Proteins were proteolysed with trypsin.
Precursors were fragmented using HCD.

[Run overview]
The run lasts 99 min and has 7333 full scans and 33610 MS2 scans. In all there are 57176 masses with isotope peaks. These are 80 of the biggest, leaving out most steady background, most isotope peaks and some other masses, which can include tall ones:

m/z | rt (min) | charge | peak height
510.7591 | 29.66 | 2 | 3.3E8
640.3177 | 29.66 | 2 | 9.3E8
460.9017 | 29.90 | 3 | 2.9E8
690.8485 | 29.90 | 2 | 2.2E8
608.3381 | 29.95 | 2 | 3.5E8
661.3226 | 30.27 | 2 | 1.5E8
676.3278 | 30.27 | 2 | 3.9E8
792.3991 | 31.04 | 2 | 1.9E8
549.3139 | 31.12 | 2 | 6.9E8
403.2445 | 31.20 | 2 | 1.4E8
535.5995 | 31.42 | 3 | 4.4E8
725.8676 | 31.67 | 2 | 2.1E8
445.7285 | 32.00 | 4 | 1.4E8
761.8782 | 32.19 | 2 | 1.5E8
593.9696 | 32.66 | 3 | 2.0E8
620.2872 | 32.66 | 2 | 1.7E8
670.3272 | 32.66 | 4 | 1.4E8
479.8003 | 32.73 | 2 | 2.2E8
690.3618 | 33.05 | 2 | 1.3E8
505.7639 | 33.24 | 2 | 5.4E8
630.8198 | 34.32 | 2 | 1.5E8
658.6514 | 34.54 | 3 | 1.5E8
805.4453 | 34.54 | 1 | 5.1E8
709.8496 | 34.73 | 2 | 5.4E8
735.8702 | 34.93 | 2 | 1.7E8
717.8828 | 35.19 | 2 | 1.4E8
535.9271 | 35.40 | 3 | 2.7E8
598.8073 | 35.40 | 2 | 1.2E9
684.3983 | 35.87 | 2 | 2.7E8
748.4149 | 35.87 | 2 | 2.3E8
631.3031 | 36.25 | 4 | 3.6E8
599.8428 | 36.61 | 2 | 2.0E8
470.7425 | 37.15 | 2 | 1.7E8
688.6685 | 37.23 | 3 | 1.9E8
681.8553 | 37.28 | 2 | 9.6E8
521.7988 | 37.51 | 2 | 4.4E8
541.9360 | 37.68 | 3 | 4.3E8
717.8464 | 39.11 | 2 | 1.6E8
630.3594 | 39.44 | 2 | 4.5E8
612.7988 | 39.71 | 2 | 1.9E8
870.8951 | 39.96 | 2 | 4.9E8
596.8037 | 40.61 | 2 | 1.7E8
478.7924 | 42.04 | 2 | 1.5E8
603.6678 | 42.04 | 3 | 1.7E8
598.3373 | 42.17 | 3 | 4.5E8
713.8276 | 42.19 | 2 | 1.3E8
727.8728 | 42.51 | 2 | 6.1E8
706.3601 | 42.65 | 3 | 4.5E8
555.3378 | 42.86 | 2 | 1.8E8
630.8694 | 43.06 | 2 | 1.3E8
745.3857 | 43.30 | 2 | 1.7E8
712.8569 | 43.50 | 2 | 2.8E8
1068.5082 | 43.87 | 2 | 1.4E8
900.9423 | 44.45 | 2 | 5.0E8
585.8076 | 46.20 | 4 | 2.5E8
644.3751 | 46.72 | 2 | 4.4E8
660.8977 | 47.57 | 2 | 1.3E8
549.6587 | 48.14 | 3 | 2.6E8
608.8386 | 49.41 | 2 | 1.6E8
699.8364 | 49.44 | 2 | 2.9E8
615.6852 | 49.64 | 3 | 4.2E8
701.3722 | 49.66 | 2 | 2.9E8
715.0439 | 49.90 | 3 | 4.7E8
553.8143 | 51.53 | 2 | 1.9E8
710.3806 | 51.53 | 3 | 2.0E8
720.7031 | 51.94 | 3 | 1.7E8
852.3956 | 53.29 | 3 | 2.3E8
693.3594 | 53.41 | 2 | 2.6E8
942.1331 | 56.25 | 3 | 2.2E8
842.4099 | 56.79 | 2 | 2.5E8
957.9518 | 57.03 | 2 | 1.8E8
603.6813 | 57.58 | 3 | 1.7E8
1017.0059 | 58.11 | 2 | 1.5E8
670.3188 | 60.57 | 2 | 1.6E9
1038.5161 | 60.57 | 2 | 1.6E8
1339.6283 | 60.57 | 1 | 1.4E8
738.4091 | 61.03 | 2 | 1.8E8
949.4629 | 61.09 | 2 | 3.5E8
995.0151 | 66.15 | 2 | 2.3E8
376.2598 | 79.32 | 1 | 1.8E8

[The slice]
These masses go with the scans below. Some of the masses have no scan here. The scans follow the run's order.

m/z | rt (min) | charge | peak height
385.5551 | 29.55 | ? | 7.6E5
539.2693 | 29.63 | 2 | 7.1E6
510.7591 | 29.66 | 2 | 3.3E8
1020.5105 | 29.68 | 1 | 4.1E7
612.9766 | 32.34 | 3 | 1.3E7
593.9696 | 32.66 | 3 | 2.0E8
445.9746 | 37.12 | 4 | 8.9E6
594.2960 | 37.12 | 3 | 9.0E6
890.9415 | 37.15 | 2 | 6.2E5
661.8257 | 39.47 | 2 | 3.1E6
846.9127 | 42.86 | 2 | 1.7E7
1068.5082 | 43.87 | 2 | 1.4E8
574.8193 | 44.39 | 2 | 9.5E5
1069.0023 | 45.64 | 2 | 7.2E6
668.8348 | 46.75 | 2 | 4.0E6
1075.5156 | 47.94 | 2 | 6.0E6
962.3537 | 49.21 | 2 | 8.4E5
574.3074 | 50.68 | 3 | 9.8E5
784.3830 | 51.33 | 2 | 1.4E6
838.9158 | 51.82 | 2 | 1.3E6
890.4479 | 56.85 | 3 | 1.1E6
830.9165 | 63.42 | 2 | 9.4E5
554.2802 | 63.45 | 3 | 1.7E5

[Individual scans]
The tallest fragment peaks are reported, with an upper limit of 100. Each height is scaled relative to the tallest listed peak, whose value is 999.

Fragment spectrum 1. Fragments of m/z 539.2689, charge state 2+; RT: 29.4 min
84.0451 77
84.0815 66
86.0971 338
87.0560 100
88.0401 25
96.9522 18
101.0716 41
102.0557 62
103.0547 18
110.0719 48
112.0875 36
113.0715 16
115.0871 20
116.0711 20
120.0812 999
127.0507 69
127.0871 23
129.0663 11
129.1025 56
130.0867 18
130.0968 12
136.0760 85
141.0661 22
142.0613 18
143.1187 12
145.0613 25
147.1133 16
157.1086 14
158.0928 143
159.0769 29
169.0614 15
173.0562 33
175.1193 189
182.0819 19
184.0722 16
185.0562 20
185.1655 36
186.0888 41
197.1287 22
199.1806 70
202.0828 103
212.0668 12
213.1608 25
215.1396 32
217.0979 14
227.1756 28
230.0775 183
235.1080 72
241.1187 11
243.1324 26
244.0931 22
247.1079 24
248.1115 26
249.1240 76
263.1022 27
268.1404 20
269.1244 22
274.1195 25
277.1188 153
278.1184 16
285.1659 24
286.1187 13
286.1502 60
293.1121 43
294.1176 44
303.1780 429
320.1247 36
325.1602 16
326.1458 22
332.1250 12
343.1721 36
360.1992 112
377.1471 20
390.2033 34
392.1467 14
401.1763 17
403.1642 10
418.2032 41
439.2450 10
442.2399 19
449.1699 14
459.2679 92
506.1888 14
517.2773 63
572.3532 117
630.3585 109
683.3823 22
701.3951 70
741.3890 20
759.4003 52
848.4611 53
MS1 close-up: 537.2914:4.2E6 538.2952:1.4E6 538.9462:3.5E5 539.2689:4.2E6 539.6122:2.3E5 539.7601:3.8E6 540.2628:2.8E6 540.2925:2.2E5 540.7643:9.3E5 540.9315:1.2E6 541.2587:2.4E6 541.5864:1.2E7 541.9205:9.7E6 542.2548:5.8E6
Candidate peptides:
#1 [Carbamidomethyl]-GDFELVGQR (confidence 55%)
#2 GD[Carbamidomethyl]FELVGQR (confidence 15%)
The doubt is over which residue is modified.
Identified fragments for the first candidate: imm E-H2O (84.0451); imm L/I (86.0971); a(1) (87.0560); imm D (88.0401); imm Q (101.0716); imm E (102.0557); imm R-NH3 (112.0875); imm F (120.0812); y(1)-H2O (157.1086); y(1)-NH3 (158.0928); y(1) (175.1193); LV-CO internal (185.1655); GQ internal (186.0888); a(2) (202.0828); b(2)-H2O (212.0668); LV internal (213.1608); EL-CO internal (215.1396); b(2) (230.0775); DF-CO internal (235.1080); EL internal (243.1324); FE-CO internal (249.1240); DF internal (263.1022); FE internal (277.1188); y(2)-H2O (285.1659); y(2)-NH3 (286.1502); y(2) (303.1780); y(3)-NH3 (343.1721); y(3) (360.1992); b(3) (377.1471); FEL internal (390.2033); DFE internal (392.1467); y(4)-NH3 (442.2399); y(4) (459.2679); b(4) (506.1888); y(5) (572.3532); y(6)-H2O (683.3823); y(6) (701.3951); y(7) (848.4611)

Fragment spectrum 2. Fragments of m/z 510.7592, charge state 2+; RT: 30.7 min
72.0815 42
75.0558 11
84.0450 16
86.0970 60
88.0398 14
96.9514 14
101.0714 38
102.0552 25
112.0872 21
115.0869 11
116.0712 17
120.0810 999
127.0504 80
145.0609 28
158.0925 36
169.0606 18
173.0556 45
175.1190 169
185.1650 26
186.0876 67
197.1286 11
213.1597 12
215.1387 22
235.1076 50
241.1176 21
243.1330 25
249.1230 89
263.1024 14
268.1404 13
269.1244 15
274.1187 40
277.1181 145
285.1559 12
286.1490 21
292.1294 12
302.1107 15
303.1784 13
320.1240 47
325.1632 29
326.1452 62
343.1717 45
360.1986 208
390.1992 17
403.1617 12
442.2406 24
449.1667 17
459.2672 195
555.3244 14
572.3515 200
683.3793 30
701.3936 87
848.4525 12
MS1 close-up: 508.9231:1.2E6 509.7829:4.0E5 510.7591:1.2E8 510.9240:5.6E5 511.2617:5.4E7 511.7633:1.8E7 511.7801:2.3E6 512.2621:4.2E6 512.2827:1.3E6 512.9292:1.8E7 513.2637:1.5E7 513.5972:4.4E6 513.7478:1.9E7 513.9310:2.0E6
Candidate peptides:
#1 GDFELVGQR (confidence 99%)
Identified fragments: imm V (72.0815); imm E-H2O (84.0450); imm L/I (86.0970); imm D (88.0398); imm Q (101.0714); imm E (102.0552); imm R-NH3 (112.0872); imm F (120.0810); a(2) (145.0609); y(1)-NH3 (158.0925); b(2) (173.0556); y(1) (175.1190); LV-CO internal (185.1650); GQ internal (186.0876); LV internal (213.1597); EL-CO internal (215.1387); DF-CO internal (235.1076); EL internal (243.1330); FE-CO internal (249.1230); DF internal (263.1024); FE internal (277.1181); VGQ internal (285.1559); y(2)-NH3 (286.1490); a(3) (292.1294); b(3)-H2O (302.1107); y(2) (303.1784); b(3) (320.1240); y(3)-NH3 (343.1717); y(3) (360.1986); FEL internal (390.1992); y(4)-NH3 (442.2406); b(4) (449.1667); y(4) (459.2672); y(5)-NH3 (555.3244); y(5) (572.3515); y(6)-H2O (683.3793); y(6) (701.3936)

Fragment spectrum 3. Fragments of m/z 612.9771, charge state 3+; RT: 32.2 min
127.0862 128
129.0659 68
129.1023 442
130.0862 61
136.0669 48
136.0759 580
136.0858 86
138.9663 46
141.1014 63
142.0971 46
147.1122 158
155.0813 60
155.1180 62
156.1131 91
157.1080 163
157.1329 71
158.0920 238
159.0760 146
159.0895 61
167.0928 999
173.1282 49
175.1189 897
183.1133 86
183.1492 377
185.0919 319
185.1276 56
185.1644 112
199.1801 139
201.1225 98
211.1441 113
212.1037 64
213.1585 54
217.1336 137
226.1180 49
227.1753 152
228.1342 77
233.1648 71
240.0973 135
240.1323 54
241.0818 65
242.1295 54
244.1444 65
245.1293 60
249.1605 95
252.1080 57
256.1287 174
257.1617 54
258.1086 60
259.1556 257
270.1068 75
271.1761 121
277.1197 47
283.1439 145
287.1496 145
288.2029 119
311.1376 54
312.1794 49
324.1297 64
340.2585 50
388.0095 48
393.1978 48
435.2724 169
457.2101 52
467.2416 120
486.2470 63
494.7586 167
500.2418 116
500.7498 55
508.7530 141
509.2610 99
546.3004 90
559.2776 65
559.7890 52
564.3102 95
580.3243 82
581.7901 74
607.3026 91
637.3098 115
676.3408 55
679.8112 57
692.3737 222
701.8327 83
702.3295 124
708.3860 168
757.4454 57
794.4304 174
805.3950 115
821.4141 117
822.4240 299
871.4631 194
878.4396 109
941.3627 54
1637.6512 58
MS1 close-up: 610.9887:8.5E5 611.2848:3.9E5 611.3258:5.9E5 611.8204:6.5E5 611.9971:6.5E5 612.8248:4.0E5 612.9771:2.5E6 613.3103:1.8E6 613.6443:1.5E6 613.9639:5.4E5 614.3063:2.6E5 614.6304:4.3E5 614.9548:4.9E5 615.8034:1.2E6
Candidate peptides:
#1 RFYLAGNH[Carbamidomethyl]EQEFLR (confidence 75%)
Identified fragments: imm Y (136.0759); y(1)-H2O (157.1080); y(1)-NH3 (158.0920); y(1) (175.1189); y(2)-NH3 (271.1761); b(2)-NH3 (287.1496); y(2) (288.2029); y(3) (435.2724); b(3) (467.2416); b(8)-NH3++ (500.2418); b(8)++ (508.7530); y(4)-H2O (546.3004); y(4) (564.3102); b(4) (580.3243); prec-NH3+++ (607.3026); b(10)++ (637.3098); y(5) (692.3737); b(11)++ (701.8327); b(11)++ isotope (702.3295); b(6) (708.3860); a(7) (794.4304); b(7)-NH3 (805.3950); y(6) (821.4141); b(7) (822.4240)

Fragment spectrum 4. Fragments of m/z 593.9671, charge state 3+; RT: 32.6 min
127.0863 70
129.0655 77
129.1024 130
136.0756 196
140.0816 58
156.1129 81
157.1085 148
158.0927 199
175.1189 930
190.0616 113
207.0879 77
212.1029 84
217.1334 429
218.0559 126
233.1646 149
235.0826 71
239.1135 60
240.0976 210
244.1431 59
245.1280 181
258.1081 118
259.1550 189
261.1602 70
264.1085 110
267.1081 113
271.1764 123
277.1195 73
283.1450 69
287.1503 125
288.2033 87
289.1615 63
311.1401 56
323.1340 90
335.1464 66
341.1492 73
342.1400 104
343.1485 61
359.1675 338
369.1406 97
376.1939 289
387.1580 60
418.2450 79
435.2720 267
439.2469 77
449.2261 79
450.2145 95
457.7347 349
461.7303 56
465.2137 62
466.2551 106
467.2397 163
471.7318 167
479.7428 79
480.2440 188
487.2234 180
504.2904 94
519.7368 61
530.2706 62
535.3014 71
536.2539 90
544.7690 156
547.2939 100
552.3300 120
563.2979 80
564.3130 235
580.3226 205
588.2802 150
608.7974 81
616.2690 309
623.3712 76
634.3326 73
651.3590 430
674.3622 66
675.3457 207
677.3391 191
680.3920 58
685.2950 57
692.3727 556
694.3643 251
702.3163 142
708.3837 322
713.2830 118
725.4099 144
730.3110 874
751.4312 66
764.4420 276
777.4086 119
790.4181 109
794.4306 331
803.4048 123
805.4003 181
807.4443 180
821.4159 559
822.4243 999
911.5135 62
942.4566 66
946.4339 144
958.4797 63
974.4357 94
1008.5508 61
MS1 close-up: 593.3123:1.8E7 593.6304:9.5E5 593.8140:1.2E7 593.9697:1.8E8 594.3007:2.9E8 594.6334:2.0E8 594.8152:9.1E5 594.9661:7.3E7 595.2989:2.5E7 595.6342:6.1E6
Candidate peptides:
#1 RFYLAGNHEQEFLR (confidence 99%)
Identified fragments: AG internal (129.0655); imm Y (136.0756); y(1)-H2O (157.1085); y(1)-NH3 (158.0927); y(1) (175.1189); FL-CO internal (233.1646); HE-CO internal (239.1135); EQ-H2O internal (240.0976); EQ internal (258.1081); FL internal (261.1602); HE internal (267.1081); y(2)-NH3 (271.1764); EF internal (277.1195); FY-CO internal (283.1450); b(2)-NH3 (287.1503); y(2) (288.2033); FY internal (311.1401); y(3)-NH3 (418.2450); y(3) (435.2720); a(3) (439.2469); b(3)-H2O (449.2261); b(3)-NH3 (450.2145); b(3) (467.2397); b(8)-NH3++ (471.7318); y(7)++ (479.7428); b(8)++ (480.2440); b(9)-NH3++ (536.2539); b(9)++ (544.7690); y(4)-NH3 (547.2939); a(4) (552.3300); b(4)-NH3 (563.2979); y(4) (564.3130); b(4) (580.3226); b(10)++ (608.7974); a(5) (623.3712); b(5)-NH3 (634.3326); b(5) (651.3590); y(5)-H2O (674.3622); y(5)-NH3 (675.3457); a(6) (680.3920); y(5) (692.3727); b(6) (708.3837); a(7) (794.4306); b(13)++ (803.4048); b(7)-NH3 (805.4003); y(6) (821.4159); b(7) (822.4243); b(8)-NH3 (942.4566); y(7) (958.4797)

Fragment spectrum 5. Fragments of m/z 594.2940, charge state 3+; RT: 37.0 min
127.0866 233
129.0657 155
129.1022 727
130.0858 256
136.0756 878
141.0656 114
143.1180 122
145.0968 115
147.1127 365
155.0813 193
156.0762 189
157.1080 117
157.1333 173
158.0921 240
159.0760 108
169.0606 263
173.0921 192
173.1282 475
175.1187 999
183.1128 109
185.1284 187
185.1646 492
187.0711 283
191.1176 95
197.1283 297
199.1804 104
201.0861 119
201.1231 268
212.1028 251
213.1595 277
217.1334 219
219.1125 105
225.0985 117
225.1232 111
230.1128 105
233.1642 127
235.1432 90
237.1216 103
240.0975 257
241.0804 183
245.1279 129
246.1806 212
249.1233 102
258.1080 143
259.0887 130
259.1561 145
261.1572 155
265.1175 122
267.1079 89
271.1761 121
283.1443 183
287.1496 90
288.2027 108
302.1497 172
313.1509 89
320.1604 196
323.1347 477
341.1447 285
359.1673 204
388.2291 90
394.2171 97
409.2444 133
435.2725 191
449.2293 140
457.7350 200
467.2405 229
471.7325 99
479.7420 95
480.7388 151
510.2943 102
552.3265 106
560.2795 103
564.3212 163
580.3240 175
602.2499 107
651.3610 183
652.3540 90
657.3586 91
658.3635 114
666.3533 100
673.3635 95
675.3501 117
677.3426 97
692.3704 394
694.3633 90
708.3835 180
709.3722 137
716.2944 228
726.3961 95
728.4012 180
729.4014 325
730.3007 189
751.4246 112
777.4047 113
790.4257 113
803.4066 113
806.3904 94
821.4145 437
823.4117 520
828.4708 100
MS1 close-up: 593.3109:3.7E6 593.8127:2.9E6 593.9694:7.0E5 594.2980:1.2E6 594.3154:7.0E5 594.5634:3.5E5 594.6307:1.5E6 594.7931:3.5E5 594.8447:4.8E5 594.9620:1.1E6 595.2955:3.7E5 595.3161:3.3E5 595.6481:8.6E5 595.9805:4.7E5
Compared with scan 4, this peptide measures about 0.98 Da heavier. The peaks in common include scan 4's b(6), y(1), y(2), y(3), y(4), y(5), y(6) and y(7)++. Moved by the same mass, divided by the ion's charge: scan 4's b(7) to 823.4117, b(8)++ to 480.7388.
Candidate peptides:
#1 RFYLAGN[Deamidated]HEQEFLR (confidence 90%)
Identified fragments: imm Y (136.0756); y(1)-H2O (157.1080); y(1)-NH3 (158.0921); y(1) (175.1187); y(2)-NH3 (271.1761); b(2)-NH3 (287.1496); y(2) (288.2027); y(3) (435.2725); b(3)-H2O (449.2293); b(3) (467.2405); b(8)-H2O++ (471.7325); y(7)++ (479.7420); b(8)++ (480.7388); a(4) (552.3265); y(4) (564.3212); b(4) (580.3240); b(5) (651.3610); y(5)-NH3 (675.3501); y(5) (692.3704); b(6) (708.3835); y(6)-H2O (803.4066); b(7)-NH3 (806.3904); y(6) (821.4145); b(7) (823.4117)

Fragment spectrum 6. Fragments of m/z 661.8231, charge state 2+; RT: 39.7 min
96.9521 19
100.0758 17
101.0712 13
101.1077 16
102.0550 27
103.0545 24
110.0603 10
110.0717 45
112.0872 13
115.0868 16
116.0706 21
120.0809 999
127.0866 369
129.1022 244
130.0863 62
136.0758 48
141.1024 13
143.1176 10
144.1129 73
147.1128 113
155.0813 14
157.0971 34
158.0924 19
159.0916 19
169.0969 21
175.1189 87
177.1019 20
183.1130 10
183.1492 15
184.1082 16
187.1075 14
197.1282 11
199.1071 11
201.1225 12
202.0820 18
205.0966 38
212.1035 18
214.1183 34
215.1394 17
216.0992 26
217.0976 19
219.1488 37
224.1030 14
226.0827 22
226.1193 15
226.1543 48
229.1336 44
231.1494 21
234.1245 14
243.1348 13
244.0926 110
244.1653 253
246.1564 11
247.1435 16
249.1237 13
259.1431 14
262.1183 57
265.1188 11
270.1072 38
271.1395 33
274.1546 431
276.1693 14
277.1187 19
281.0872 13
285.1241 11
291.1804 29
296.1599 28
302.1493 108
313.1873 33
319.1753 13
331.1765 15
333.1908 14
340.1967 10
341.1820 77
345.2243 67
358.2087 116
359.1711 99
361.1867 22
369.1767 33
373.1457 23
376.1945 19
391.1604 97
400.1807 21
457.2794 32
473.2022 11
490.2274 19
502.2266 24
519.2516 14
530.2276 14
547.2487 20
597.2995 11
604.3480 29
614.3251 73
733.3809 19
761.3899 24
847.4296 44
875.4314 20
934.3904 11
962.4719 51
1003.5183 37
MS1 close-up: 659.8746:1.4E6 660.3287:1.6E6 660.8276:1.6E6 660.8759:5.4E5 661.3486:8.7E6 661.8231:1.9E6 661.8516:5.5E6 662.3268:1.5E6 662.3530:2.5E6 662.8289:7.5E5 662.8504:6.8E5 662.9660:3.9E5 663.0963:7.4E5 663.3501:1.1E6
Candidate peptides:
#1 GGFVSNFPGDVAR (confidence 90%)
Identified fragments: imm R-NH3 (112.0872); imm F (120.0809); y(1)-NH3 (158.0924); y(1) (175.1189); a(3) (234.1245); y(2) (246.1564); b(3) (262.1183); PGD internal (270.1072); FPG internal (302.1493); a(4) (333.1908); y(3) (345.2243); NFP internal (359.1711); b(4) (361.1867); PGDV internal (369.1767); y(6)-NH3 (597.2995); y(6) (614.3251); y(7) (761.3899); y(8) (875.4314); y(9) (962.4719)

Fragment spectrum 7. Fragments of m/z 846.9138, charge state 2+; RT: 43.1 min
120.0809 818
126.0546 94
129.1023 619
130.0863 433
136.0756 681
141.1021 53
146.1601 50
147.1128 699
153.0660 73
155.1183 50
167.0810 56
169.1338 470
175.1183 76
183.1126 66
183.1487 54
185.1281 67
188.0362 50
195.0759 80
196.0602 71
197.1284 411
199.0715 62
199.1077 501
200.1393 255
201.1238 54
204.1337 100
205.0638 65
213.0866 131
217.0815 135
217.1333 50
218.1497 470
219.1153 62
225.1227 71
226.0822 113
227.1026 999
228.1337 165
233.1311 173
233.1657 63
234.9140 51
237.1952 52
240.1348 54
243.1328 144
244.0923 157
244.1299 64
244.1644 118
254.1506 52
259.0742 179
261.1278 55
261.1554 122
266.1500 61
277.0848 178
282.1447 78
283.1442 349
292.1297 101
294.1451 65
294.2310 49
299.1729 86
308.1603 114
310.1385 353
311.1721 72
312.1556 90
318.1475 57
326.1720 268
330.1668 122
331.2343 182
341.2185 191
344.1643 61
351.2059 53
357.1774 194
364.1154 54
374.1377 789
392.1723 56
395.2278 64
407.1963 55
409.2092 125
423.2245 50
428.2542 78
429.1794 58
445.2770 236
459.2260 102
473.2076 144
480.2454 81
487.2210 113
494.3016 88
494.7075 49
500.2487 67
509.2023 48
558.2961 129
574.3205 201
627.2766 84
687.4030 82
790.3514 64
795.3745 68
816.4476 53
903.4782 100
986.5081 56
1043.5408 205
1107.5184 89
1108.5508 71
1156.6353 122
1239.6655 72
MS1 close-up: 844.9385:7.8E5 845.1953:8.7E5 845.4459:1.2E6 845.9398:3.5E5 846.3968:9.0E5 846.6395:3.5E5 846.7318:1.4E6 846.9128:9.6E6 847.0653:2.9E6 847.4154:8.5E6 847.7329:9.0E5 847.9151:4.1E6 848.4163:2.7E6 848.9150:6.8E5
Candidate peptides:
#1 VPEM[Oxidation]IGM[Oxidation]SELENLAK (confidence 99%)
Identified fragments: y(1)-H2O (129.1023); y(1)-NH3 (130.0863); y(1) (147.1128); a(2) (169.1338); b(2) (197.1284); y(2)-H2O (200.1393); y(2)-NH3 (201.1238); y(2) (218.1497); NLA internal (299.1729); b(3)-H2O (308.1603); SEL-H2O internal (312.1556); M[Oxidation]IG internal (318.1475); b(3) (326.1720); SEL internal (330.1668); y(3) (331.2343); LEN internal (357.1774); M[Oxidation]SE internal (364.1154); PEM[Oxidation] internal (374.1377); b(4)-CH4SO (409.2092); y(4)-NH3 (428.2542); y(4) (445.2770); b(4) (473.2076); PEM[Oxidation]I internal (487.2210); y(5) (574.3205); y(6) (687.4030); b(7) (790.3514); y(7) (816.4476); y(8) (903.4782); y(10)-CH4SO (1043.5408)

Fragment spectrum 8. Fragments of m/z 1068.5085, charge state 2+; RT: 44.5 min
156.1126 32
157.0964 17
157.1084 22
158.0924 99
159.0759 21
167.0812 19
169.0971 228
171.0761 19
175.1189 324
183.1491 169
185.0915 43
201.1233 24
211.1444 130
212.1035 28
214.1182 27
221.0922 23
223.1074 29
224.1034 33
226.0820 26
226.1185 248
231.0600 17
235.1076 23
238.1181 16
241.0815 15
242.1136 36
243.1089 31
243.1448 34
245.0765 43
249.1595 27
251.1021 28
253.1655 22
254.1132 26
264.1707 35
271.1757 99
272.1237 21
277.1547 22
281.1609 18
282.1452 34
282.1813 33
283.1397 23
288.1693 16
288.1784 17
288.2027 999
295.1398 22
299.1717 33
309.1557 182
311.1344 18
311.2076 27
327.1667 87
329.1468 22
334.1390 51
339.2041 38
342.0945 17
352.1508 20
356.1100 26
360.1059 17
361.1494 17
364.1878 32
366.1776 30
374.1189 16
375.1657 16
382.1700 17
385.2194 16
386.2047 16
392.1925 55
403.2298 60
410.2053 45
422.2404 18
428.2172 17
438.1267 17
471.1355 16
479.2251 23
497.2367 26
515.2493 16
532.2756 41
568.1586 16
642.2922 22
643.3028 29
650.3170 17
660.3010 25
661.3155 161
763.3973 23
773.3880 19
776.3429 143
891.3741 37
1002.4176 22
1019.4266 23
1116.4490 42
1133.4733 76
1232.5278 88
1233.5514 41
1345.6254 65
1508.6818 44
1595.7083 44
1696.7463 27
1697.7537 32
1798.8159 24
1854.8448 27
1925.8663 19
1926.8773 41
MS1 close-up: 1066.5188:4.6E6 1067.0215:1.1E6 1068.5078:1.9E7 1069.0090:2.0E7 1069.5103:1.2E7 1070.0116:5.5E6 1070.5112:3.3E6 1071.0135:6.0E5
Candidate peptides:
#1 IPAGTTSYLVNQDDEEDLR (confidence 50%)
#2 LPAGTTSYLVNQDDEEDLR (confidence 50%)
The sequence fits with Ile and with Leu.
Identified fragments for the first candidate: y(1)-H2O (157.1084); y(1)-NH3 (158.0924); GT internal (159.0759); PA internal (169.0971); y(1) (175.1189); a(2) (183.1491); b(2) (211.1444); VN internal (214.1182); SY-CO internal (223.1074); PAG internal (226.1185); DD internal (231.0600); NQ internal (243.1089); DE internal (245.0765); YL-CO internal (249.1595); SY internal (251.1021); b(3)-H2O (264.1707); y(2)-NH3 (271.1757); YL internal (277.1547); b(3) (282.1813); y(2) (288.2027); a(4) (311.2076); PAGT internal (327.1667); TSY-H2O internal (334.1390); b(4) (339.2041); DDE-H2O internal (342.0945); TSY internal (352.1508); DEE-H2O internal (356.1100); DDE internal (360.1059); SYL internal (364.1878); DEE internal (374.1189); y(3)-H2O (385.2194); y(3)-NH3 (386.2047); y(3) (403.2298); b(5)-H2O (422.2404); PAGTT internal (428.2172); y(4)-NH3 (515.2493); y(4) (532.2756); y(5)-H2O (643.3028); y(5) (661.3155); b(8)-H2O (773.3880); y(6) (776.3429); y(7) (891.3741); y(8) (1019.4266); y(9)-NH3 (1116.4490); y(9) (1133.4733); y(10) (1232.5278); y(11) (1345.6254); y(12) (1508.6818); y(13) (1595.7083); y(14) (1696.7463); y(14) isotope (1697.7537); y(16) (1854.8448); y(17) (1925.8663); y(17) isotope (1926.8773)

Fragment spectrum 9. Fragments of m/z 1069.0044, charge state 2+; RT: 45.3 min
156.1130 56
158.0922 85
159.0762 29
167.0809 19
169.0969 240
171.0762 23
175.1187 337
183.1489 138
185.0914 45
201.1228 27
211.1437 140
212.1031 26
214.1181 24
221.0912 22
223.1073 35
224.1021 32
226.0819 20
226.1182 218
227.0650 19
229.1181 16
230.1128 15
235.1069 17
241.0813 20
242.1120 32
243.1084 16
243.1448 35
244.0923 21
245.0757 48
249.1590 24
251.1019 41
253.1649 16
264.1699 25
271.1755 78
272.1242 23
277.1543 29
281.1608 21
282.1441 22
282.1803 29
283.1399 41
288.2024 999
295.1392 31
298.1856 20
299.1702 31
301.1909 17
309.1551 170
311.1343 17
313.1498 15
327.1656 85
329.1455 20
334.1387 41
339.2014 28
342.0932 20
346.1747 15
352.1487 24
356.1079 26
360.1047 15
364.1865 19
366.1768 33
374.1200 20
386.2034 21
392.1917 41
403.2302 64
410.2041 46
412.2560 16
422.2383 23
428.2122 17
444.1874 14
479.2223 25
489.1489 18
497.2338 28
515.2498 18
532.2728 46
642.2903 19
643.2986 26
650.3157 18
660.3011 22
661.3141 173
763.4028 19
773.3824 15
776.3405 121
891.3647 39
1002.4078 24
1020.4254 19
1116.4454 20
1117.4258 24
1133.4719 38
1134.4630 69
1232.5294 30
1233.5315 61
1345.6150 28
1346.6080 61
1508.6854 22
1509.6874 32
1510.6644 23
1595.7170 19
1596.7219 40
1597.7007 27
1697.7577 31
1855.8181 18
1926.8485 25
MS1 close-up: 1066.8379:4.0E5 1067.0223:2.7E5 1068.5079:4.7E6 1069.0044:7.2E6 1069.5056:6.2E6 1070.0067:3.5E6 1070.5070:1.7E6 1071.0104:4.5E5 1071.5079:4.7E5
Candidate peptides:
#1 IPAGTTSYLVNQ[Deamidated]DDEEDLR (confidence 40%)
#2 LPAGTTSYLVNQ[Deamidated]DDEEDLR (confidence 40%)
#3 IPAGTTSYLVN[Deamidated]QDDEEDLR (confidence 15%)
Identified fragments for the first candidate: y(1)-NH3 (158.0922); GT internal (159.0762); PA internal (169.0969); y(1) (175.1187); a(2) (183.1489); DL-CO internal (201.1228); b(2) (211.1437); AGT-H2O internal (212.1031); VN internal (214.1181); SY-CO internal (223.1073); PAG internal (226.1182); DL internal (229.1181); AGT internal (230.1128); NQ[Deamidated] internal (244.0923); Q[Deamidated]D internal (245.0757); YL-CO internal (249.1590); SY internal (251.1019); b(3)-H2O (264.1699); y(2)-NH3 (271.1755); YL internal (277.1543); b(3) (282.1803); y(2) (288.2024); PAGT internal (327.1656); TSY-H2O internal (334.1387); b(4) (339.2014); SYL-H2O internal (346.1747); TSY internal (352.1487); DEE-H2O internal (356.1079); Q[Deamidated]DD internal (360.1047); SYL internal (364.1865); DEE internal (374.1200); y(3)-NH3 (386.2034); y(3) (403.2302); b(5)-H2O (422.2383); PAGTT internal (428.2122); Q[Deamidated]DDE internal (489.1489); y(4)-NH3 (515.2498); y(4) (532.2728); y(5)-H2O (643.2986); y(5) (661.3141); b(8)-H2O (773.3824); y(6) (776.3405); y(7) (891.3647); y(8)-H2O (1002.4078); y(8) (1020.4254); y(9)-H2O (1116.4454); y(9)-NH3 (1117.4258); y(9) (1134.4630); y(10) (1233.5315); y(11) (1346.6080); y(12) (1509.6874); y(13) (1596.7219); y(14) (1697.7577); y(16) (1855.8181); y(17) (1926.8485)

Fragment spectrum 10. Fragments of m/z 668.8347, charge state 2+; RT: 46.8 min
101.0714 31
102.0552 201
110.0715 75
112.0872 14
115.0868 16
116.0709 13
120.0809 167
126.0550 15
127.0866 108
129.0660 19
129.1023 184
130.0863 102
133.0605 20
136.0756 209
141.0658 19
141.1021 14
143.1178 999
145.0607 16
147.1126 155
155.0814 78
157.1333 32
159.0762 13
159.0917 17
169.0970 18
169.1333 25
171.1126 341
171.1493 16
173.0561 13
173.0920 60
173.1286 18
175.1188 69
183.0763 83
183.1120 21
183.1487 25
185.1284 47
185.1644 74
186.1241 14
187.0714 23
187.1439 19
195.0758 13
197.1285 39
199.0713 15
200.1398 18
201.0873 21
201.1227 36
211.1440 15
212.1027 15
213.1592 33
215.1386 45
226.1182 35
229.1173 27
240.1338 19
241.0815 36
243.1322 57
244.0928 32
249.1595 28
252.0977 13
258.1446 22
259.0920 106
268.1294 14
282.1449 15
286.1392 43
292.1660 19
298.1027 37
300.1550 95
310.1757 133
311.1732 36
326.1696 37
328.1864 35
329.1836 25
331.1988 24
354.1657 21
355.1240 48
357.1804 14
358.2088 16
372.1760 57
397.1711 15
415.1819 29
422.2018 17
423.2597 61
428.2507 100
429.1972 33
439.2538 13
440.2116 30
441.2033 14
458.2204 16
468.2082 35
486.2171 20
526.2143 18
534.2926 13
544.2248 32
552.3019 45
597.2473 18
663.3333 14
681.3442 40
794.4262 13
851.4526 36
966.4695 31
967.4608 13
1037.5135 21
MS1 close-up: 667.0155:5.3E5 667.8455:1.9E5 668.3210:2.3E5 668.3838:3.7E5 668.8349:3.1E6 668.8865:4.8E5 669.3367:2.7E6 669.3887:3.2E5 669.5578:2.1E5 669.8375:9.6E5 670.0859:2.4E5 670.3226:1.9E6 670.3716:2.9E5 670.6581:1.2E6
Candidate peptides:
#1 GIEADGIEELYK (confidence 50%)
#2 GIEADGLEELYK (confidence 50%)
The sequence fits with Ile and with Leu.
Identified fragments for the first candidate: imm E (102.0552); y(1)-H2O (129.1023); y(1)-NH3 (130.0863); imm Y (136.0756); a(2) (143.1178); DG-CO internal (145.0607); y(1) (147.1126); AD-CO internal (159.0762); b(2) (171.1126); DG internal (173.0561); EA-CO internal (173.0920); EA-H2O internal (183.0763); AD internal (187.0714); EA internal (201.0873); IE-CO internal (215.1386); EE-H2O internal (241.0815); IE internal (243.1322); ADG internal (244.0928); EE internal (259.0920); b(3)-H2O (282.1449); DGI internal (286.1392); y(2)-H2O (292.1660); b(3) (300.1550); y(2) (310.1757); IEE-H2O internal (354.1657); IEE internal (372.1760); DGIE internal (415.1819); y(3) (423.2597); IEAD internal (429.1972); a(5) (458.2204); b(5)-H2O (468.2082); b(5) (486.2171); y(4)-H2O (534.2926); y(4) (552.3019); y(5)-H2O (663.3333); y(5) (681.3442); y(6) (794.4262); y(7) (851.4526); y(8) (966.4695); y(9) (1037.5135)

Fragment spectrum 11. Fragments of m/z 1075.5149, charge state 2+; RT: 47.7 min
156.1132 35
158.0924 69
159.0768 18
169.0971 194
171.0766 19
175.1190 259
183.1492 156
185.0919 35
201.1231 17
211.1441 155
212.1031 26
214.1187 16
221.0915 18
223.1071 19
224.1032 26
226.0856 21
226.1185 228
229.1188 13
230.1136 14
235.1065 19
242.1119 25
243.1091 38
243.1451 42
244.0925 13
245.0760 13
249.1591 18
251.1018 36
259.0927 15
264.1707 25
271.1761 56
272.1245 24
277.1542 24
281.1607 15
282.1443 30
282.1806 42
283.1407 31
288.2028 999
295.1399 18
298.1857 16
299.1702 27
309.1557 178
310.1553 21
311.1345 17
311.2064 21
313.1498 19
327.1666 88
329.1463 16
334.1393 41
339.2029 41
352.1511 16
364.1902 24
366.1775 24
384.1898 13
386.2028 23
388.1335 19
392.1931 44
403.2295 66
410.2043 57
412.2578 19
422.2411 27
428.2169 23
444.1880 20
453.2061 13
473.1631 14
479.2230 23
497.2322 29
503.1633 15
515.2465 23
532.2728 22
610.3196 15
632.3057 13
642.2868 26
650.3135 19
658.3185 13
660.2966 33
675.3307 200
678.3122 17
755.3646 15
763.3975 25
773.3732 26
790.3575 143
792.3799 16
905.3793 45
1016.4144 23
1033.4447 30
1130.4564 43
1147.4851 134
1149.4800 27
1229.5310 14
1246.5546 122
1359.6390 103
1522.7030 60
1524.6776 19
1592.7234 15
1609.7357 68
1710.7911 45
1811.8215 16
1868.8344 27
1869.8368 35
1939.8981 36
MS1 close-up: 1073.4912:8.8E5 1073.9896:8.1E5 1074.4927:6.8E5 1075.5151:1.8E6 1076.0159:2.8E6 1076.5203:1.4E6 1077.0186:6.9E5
Candidate peptides:
#1 IPAGTTSYLVNQDDE[Methyl]EDLR (confidence 45%)
#2 LPAGTTSYLVNQDDE[Methyl]EDLR (confidence 45%)
The sequence fits with Ile and with Leu.
Identified fragments for the first candidate: y(1)-NH3 (158.0924); GT internal (159.0768); PA internal (169.0971); y(1) (175.1190); a(2) (183.1492); DL-CO internal (201.1231); b(2) (211.1441); AGT-H2O internal (212.1031); VN internal (214.1187); SY-CO internal (223.1071); PAG internal (226.1185); DL internal (229.1188); AGT internal (230.1136); NQ internal (243.1091); QD internal (244.0925); ED internal (245.0760); YL-CO internal (249.1591); SY internal (251.1018); DE[Methyl] internal (259.0927); b(3)-H2O (264.1707); y(2)-NH3 (271.1761); YL internal (277.1542); b(3) (282.1806); y(2) (288.2028); a(4) (311.2064); PAGT internal (327.1666); TSY-H2O internal (334.1393); b(4) (339.2029); TSY internal (352.1511); y(3)-NH3 (386.2028); DE[Methyl]E internal (388.1335); y(3) (403.2295); b(5)-H2O (422.2411); PAGTT internal (428.2169); NQDD internal (473.1631); DDE[Methyl]E internal (503.1633); y(4)-NH3 (515.2465); y(4) (532.2728); b(7)-H2O (610.3196); y(5) (675.3307); y(6) (790.3575); y(7) (905.3793); y(8)-NH3 (1016.4144); y(8) (1033.4447); y(9)-NH3 (1130.4564); y(9) (1147.4851); y(10)-NH3 (1229.5310); y(10) (1246.5546); y(11) (1359.6390); y(12) (1522.7030); y(13) (1609.7357); y(14) (1710.7911); y(15) (1811.8215); y(16) (1868.8344); y(16) isotope (1869.8368); y(17) (1939.8981)

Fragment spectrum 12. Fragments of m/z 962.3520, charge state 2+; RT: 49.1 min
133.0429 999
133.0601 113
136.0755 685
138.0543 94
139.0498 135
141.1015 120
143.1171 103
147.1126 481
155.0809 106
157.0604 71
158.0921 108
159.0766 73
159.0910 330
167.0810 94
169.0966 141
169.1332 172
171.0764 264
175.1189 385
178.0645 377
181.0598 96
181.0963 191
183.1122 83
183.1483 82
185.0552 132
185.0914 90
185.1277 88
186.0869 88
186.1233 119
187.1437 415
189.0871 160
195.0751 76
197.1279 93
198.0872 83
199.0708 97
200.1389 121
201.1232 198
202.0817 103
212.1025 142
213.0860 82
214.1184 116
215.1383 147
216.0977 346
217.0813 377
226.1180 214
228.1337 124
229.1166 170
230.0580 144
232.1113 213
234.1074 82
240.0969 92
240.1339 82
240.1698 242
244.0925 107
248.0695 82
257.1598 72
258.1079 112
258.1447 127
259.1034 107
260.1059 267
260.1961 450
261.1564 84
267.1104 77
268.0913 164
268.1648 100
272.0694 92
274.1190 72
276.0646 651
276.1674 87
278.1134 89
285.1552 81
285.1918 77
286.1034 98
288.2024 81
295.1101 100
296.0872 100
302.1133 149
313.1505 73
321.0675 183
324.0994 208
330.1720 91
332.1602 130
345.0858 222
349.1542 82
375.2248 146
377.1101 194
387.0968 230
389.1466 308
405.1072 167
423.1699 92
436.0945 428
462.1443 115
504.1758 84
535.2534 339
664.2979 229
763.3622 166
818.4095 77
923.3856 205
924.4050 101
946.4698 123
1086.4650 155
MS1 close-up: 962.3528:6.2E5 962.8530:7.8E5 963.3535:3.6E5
Candidate peptides:
#1 TDC[Carbamidomethyl]C[Carbamidomethyl]DWYC[Carbamidomethyl]VEC[Carbamidomethyl]DIK (confidence 99%)
Identified fragments: imm C(cam) (133.0429); imm Y (136.0755); y(1) (147.1126); imm W (159.0910); a(2) (189.0871); b(2)-H2O (199.0708); b(2) (217.0813); y(2) (260.1961); y(3) (375.2248); b(3) (377.1101); EC[Carbamidomethyl]D-H2O internal (387.0968); C[Carbamidomethyl]VE internal (389.1466); EC[Carbamidomethyl]D internal (405.1072); YC[Carbamidomethyl]V internal (423.1699); DC[Carbamidomethyl]C[Carbamidomethyl] internal (436.0945); C[Carbamidomethyl]DW internal (462.1443); VEC[Carbamidomethyl]D internal (504.1758); y(4) (535.2534); y(5) (664.2979); y(6) (763.3622); y(7) (923.3856); y(8) (1086.4650)

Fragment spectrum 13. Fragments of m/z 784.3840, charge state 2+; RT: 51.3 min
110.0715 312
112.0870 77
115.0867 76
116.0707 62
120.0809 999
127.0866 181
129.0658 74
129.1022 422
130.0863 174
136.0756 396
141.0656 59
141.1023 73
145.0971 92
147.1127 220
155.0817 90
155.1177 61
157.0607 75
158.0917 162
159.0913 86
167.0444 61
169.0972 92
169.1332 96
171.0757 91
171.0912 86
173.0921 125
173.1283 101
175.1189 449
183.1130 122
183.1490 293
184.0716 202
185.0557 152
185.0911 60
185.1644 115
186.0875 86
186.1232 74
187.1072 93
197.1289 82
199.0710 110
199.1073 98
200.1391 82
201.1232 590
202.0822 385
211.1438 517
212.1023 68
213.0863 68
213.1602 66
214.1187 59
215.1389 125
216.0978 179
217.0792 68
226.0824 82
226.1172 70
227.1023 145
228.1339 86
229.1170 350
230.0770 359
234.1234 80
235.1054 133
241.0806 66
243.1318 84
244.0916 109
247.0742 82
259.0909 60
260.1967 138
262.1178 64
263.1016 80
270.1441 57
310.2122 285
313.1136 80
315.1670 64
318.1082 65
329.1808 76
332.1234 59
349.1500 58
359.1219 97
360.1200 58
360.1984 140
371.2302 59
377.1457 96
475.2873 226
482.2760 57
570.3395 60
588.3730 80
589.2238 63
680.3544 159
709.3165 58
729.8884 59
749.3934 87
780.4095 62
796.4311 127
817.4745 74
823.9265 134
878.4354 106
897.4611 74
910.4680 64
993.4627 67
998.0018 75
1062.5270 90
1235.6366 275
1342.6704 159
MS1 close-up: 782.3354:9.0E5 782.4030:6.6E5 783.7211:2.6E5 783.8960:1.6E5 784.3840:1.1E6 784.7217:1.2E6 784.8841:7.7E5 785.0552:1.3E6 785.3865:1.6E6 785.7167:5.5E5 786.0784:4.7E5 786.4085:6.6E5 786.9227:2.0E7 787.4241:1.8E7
Candidate peptides:
#1 NDFDSSSNLLSQLK (confidence 90%)
Identified fragments: imm F (120.0809); y(1)-H2O (129.1022); y(1)-NH3 (130.0863); y(1) (147.1127); a(2) (202.0822); b(2) (230.0770); y(2) (260.1967); SNL internal (315.1670); LSQ internal (329.1808); a(3) (349.1500); b(3)-NH3 (360.1200); y(3)-NH3 (371.2302); b(3) (377.1457); y(4) (475.2873); y(5) (588.3730)
Further peaks fit a co-eluting peptide: VEESNFSTVPLRDEFLENAR [z=3] - y(1) (175.1189); b(2) (229.1170); y(3) (360.1984); y(6) (749.3934); y(7) (878.4354); y(8) (993.4627)

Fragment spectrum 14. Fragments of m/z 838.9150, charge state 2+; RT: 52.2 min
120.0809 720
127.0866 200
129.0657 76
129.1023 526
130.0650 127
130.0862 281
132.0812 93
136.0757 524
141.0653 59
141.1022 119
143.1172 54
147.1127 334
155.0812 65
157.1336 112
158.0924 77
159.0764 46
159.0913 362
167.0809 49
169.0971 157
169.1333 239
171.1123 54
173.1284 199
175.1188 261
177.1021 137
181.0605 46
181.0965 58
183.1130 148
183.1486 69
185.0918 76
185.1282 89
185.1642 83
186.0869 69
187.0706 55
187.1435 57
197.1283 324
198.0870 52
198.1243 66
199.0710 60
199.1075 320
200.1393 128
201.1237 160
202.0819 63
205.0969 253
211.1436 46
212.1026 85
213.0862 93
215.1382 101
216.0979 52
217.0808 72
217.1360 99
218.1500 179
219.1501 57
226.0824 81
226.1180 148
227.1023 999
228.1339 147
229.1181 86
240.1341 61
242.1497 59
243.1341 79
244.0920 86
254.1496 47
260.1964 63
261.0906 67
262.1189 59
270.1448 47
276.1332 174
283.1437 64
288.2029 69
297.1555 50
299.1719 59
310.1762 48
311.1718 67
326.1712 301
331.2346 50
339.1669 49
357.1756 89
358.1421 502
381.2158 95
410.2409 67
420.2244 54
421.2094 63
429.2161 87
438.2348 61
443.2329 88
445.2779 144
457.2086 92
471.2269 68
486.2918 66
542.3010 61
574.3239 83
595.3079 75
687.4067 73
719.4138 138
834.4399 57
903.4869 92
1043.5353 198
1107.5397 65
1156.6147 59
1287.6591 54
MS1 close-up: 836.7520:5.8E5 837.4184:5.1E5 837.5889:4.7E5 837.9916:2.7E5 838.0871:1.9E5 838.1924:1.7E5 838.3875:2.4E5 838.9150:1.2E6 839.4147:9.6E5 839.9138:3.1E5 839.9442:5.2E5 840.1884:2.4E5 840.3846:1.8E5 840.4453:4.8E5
Against scan 7, this peptide measures about 16.00 Da lighter. Shared peaks include scan 7's b(3), y(1), y(2), y(3), y(4), y(5), y(6) and y(8). Moved by the same mass: scan 7's b(4) to 457.2086.
Candidate peptides:
#1 VPEMIGM[Oxidation]SELENLAK (confidence 99%)
Identified fragments: y(1)-H2O (129.1023); y(1)-NH3 (130.0862); y(1) (147.1127); a(2) (169.1333); b(2) (197.1283); y(2)-H2O (200.1393); y(2)-NH3 (201.1237); y(2) (218.1500); b(3) (326.1712); y(3) (331.2346); a(4) (429.2161); y(8)-H2O++ (443.2329); y(4) (445.2779); b(4) (457.2086); y(5) (574.3239); y(6) (687.4067); y(8) (903.4869); y(10)-CH4SO (1043.5353); y(10) (1107.5397); y(12)-CH4SO (1287.6591)

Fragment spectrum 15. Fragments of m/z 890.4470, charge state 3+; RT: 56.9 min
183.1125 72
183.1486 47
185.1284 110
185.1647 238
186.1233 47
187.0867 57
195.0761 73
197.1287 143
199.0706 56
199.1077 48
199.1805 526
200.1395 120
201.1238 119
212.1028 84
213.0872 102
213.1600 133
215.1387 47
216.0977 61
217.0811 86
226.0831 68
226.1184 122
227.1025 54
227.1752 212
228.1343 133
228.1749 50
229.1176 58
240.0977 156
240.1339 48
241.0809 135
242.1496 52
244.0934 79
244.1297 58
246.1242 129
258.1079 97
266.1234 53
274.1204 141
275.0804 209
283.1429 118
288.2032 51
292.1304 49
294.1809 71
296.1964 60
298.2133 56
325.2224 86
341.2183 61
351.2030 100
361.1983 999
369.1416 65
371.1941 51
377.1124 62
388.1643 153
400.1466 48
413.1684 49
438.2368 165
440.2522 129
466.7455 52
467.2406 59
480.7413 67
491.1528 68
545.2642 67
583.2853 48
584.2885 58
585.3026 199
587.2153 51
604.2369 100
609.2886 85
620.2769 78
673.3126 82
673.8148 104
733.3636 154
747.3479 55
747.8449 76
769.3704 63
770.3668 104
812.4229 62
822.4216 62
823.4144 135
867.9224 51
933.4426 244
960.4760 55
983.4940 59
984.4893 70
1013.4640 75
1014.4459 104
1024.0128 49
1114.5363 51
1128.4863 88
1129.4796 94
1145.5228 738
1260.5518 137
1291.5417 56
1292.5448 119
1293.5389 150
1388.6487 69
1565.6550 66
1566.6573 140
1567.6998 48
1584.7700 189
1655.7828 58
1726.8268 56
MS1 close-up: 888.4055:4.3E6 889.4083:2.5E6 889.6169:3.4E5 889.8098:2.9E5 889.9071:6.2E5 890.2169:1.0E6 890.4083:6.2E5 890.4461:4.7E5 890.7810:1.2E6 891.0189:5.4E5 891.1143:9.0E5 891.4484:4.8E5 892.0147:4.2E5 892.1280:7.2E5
Candidate peptides:
#1 ILSEC[Carbamidomethyl]NILAAPVKDPDAEIGSDWR (confidence 90%)
Identified fragments: a(2) (199.1805); b(2) (227.1752); AAP internal (240.1339); b(3)-H2O (296.1964); ILA internal (298.2133); PVK internal (325.2224); NIL internal (341.2183); y(2) (361.1983); AEIG internal (371.1941); SEC[Carbamidomethyl] internal (377.1124); C[Carbamidomethyl]NI internal (388.1643); PDAE internal (413.1684); PVKD internal (440.2522); SEC[Carbamidomethyl]N internal (491.1528); y(5) (620.2769); y(6) (733.3636); y(8) (933.4426); b(18)-NH3++ (960.4760); y(10)-NH3 (1128.4863); y(10) (1145.5228); y(11) (1260.5518); y(12) (1388.6487); y(14) (1584.7700); y(15) (1655.7828); y(16) (1726.8268)

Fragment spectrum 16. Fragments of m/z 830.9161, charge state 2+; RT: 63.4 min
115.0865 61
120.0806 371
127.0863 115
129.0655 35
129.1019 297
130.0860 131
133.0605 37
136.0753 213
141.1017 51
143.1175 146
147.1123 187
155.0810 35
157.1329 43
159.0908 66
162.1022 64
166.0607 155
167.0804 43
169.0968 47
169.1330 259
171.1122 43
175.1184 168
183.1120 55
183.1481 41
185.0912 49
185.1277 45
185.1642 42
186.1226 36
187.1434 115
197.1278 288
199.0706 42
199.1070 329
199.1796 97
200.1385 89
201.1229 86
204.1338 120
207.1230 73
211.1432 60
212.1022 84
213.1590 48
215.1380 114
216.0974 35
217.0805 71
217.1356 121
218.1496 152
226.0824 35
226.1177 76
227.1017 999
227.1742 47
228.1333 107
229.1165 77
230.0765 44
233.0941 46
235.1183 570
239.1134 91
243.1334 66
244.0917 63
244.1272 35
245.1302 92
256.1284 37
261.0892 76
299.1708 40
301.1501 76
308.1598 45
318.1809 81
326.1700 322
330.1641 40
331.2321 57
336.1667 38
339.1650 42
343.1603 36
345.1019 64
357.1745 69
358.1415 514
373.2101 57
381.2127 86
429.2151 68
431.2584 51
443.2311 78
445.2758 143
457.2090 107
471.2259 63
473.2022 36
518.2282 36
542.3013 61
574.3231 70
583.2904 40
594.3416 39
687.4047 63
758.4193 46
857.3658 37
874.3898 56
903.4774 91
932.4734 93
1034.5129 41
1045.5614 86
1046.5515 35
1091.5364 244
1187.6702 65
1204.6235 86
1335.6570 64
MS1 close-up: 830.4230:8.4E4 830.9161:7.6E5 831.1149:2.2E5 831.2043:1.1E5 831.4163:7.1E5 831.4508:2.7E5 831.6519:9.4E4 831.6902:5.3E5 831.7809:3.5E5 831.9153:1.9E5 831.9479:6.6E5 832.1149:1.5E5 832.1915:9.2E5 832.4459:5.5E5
Relative to scan 14, this peptide measures about 16.00 Da lighter. The peaks in common include that scan's b(4), y(1), y(2), y(3), y(4), y(5), y(6) and y(8). Moved by the same mass: scan 14's y(10) to 1091.5364.
Candidate peptides:
#1 VPEMIGMSELENLAK (confidence 99%)
Identified fragments: y(1)-H2O (129.1019); y(1)-NH3 (130.0860); y(1) (147.1123); a(2) (169.1330); b(2) (197.1278); y(2)-H2O (200.1385); y(2)-NH3 (201.1229); y(2) (218.1496); NLA internal (299.1708); b(3)-H2O (308.1598); b(3) (326.1700); SEL internal (330.1641); y(3) (331.2321); LEN-H2O internal (339.1650); LEN internal (357.1745); PEM internal (358.1415); a(4) (429.2151); y(8)-H2O++ (443.2311); y(4) (445.2758); b(4) (457.2090); PEMI internal (471.2259); y(5) (574.3231); y(6) (687.4047); y(8) (903.4774); y(9) (1034.5129); y(10) (1091.5364); y(11) (1204.6235); y(12) (1335.6570)

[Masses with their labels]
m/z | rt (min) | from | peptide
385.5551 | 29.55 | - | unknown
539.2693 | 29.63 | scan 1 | [Carbamidomethyl]-GDFELVGQR (uncertain)
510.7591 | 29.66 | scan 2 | GDFELVGQR
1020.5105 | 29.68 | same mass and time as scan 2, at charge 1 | GDFELVGQR
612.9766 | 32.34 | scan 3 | RFYLAGNH[Carbamidomethyl]EQEFLR (uncertain)
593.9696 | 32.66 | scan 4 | RFYLAGNHEQEFLR
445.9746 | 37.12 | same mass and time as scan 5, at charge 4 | RFYLAGN[Deamidated]HEQEFLR
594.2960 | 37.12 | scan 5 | RFYLAGN[Deamidated]HEQEFLR
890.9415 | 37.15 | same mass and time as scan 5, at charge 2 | RFYLAGN[Deamidated]HEQEFLR
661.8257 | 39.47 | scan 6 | GGFVSNFPGDVAR
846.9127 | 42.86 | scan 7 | VPEM[Oxidation]IGM[Oxidation]SELENLAK
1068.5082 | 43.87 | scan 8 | IPAGTTSYLVNQDDEEDLR (I or L uncertain)
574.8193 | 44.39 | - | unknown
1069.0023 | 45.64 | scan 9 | IPAGTTSYLVNQ[Deamidated]DDEEDLR (site uncertain)
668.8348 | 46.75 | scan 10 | GIEADGIEELYK (I or L uncertain)
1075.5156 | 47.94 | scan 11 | IPAGTTSYLVNQDDE[Methyl]EDLR (I or L uncertain)
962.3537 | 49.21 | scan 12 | TDC[Carbamidomethyl]C[Carbamidomethyl]DWYC[Carbamidomethyl]VEC[Carbamidomethyl]DIK
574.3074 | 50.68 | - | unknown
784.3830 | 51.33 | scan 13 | NDFDSSSNLLSQLK
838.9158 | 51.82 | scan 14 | VPEMIGM[Oxidation]SELENLAK
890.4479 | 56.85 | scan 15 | ILSEC[Carbamidomethyl]NILAAPVKDPDAEIGSDWR
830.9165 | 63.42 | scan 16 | VPEMIGMSELENLAK
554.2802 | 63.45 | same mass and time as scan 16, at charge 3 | VPEMIGMSELENLAK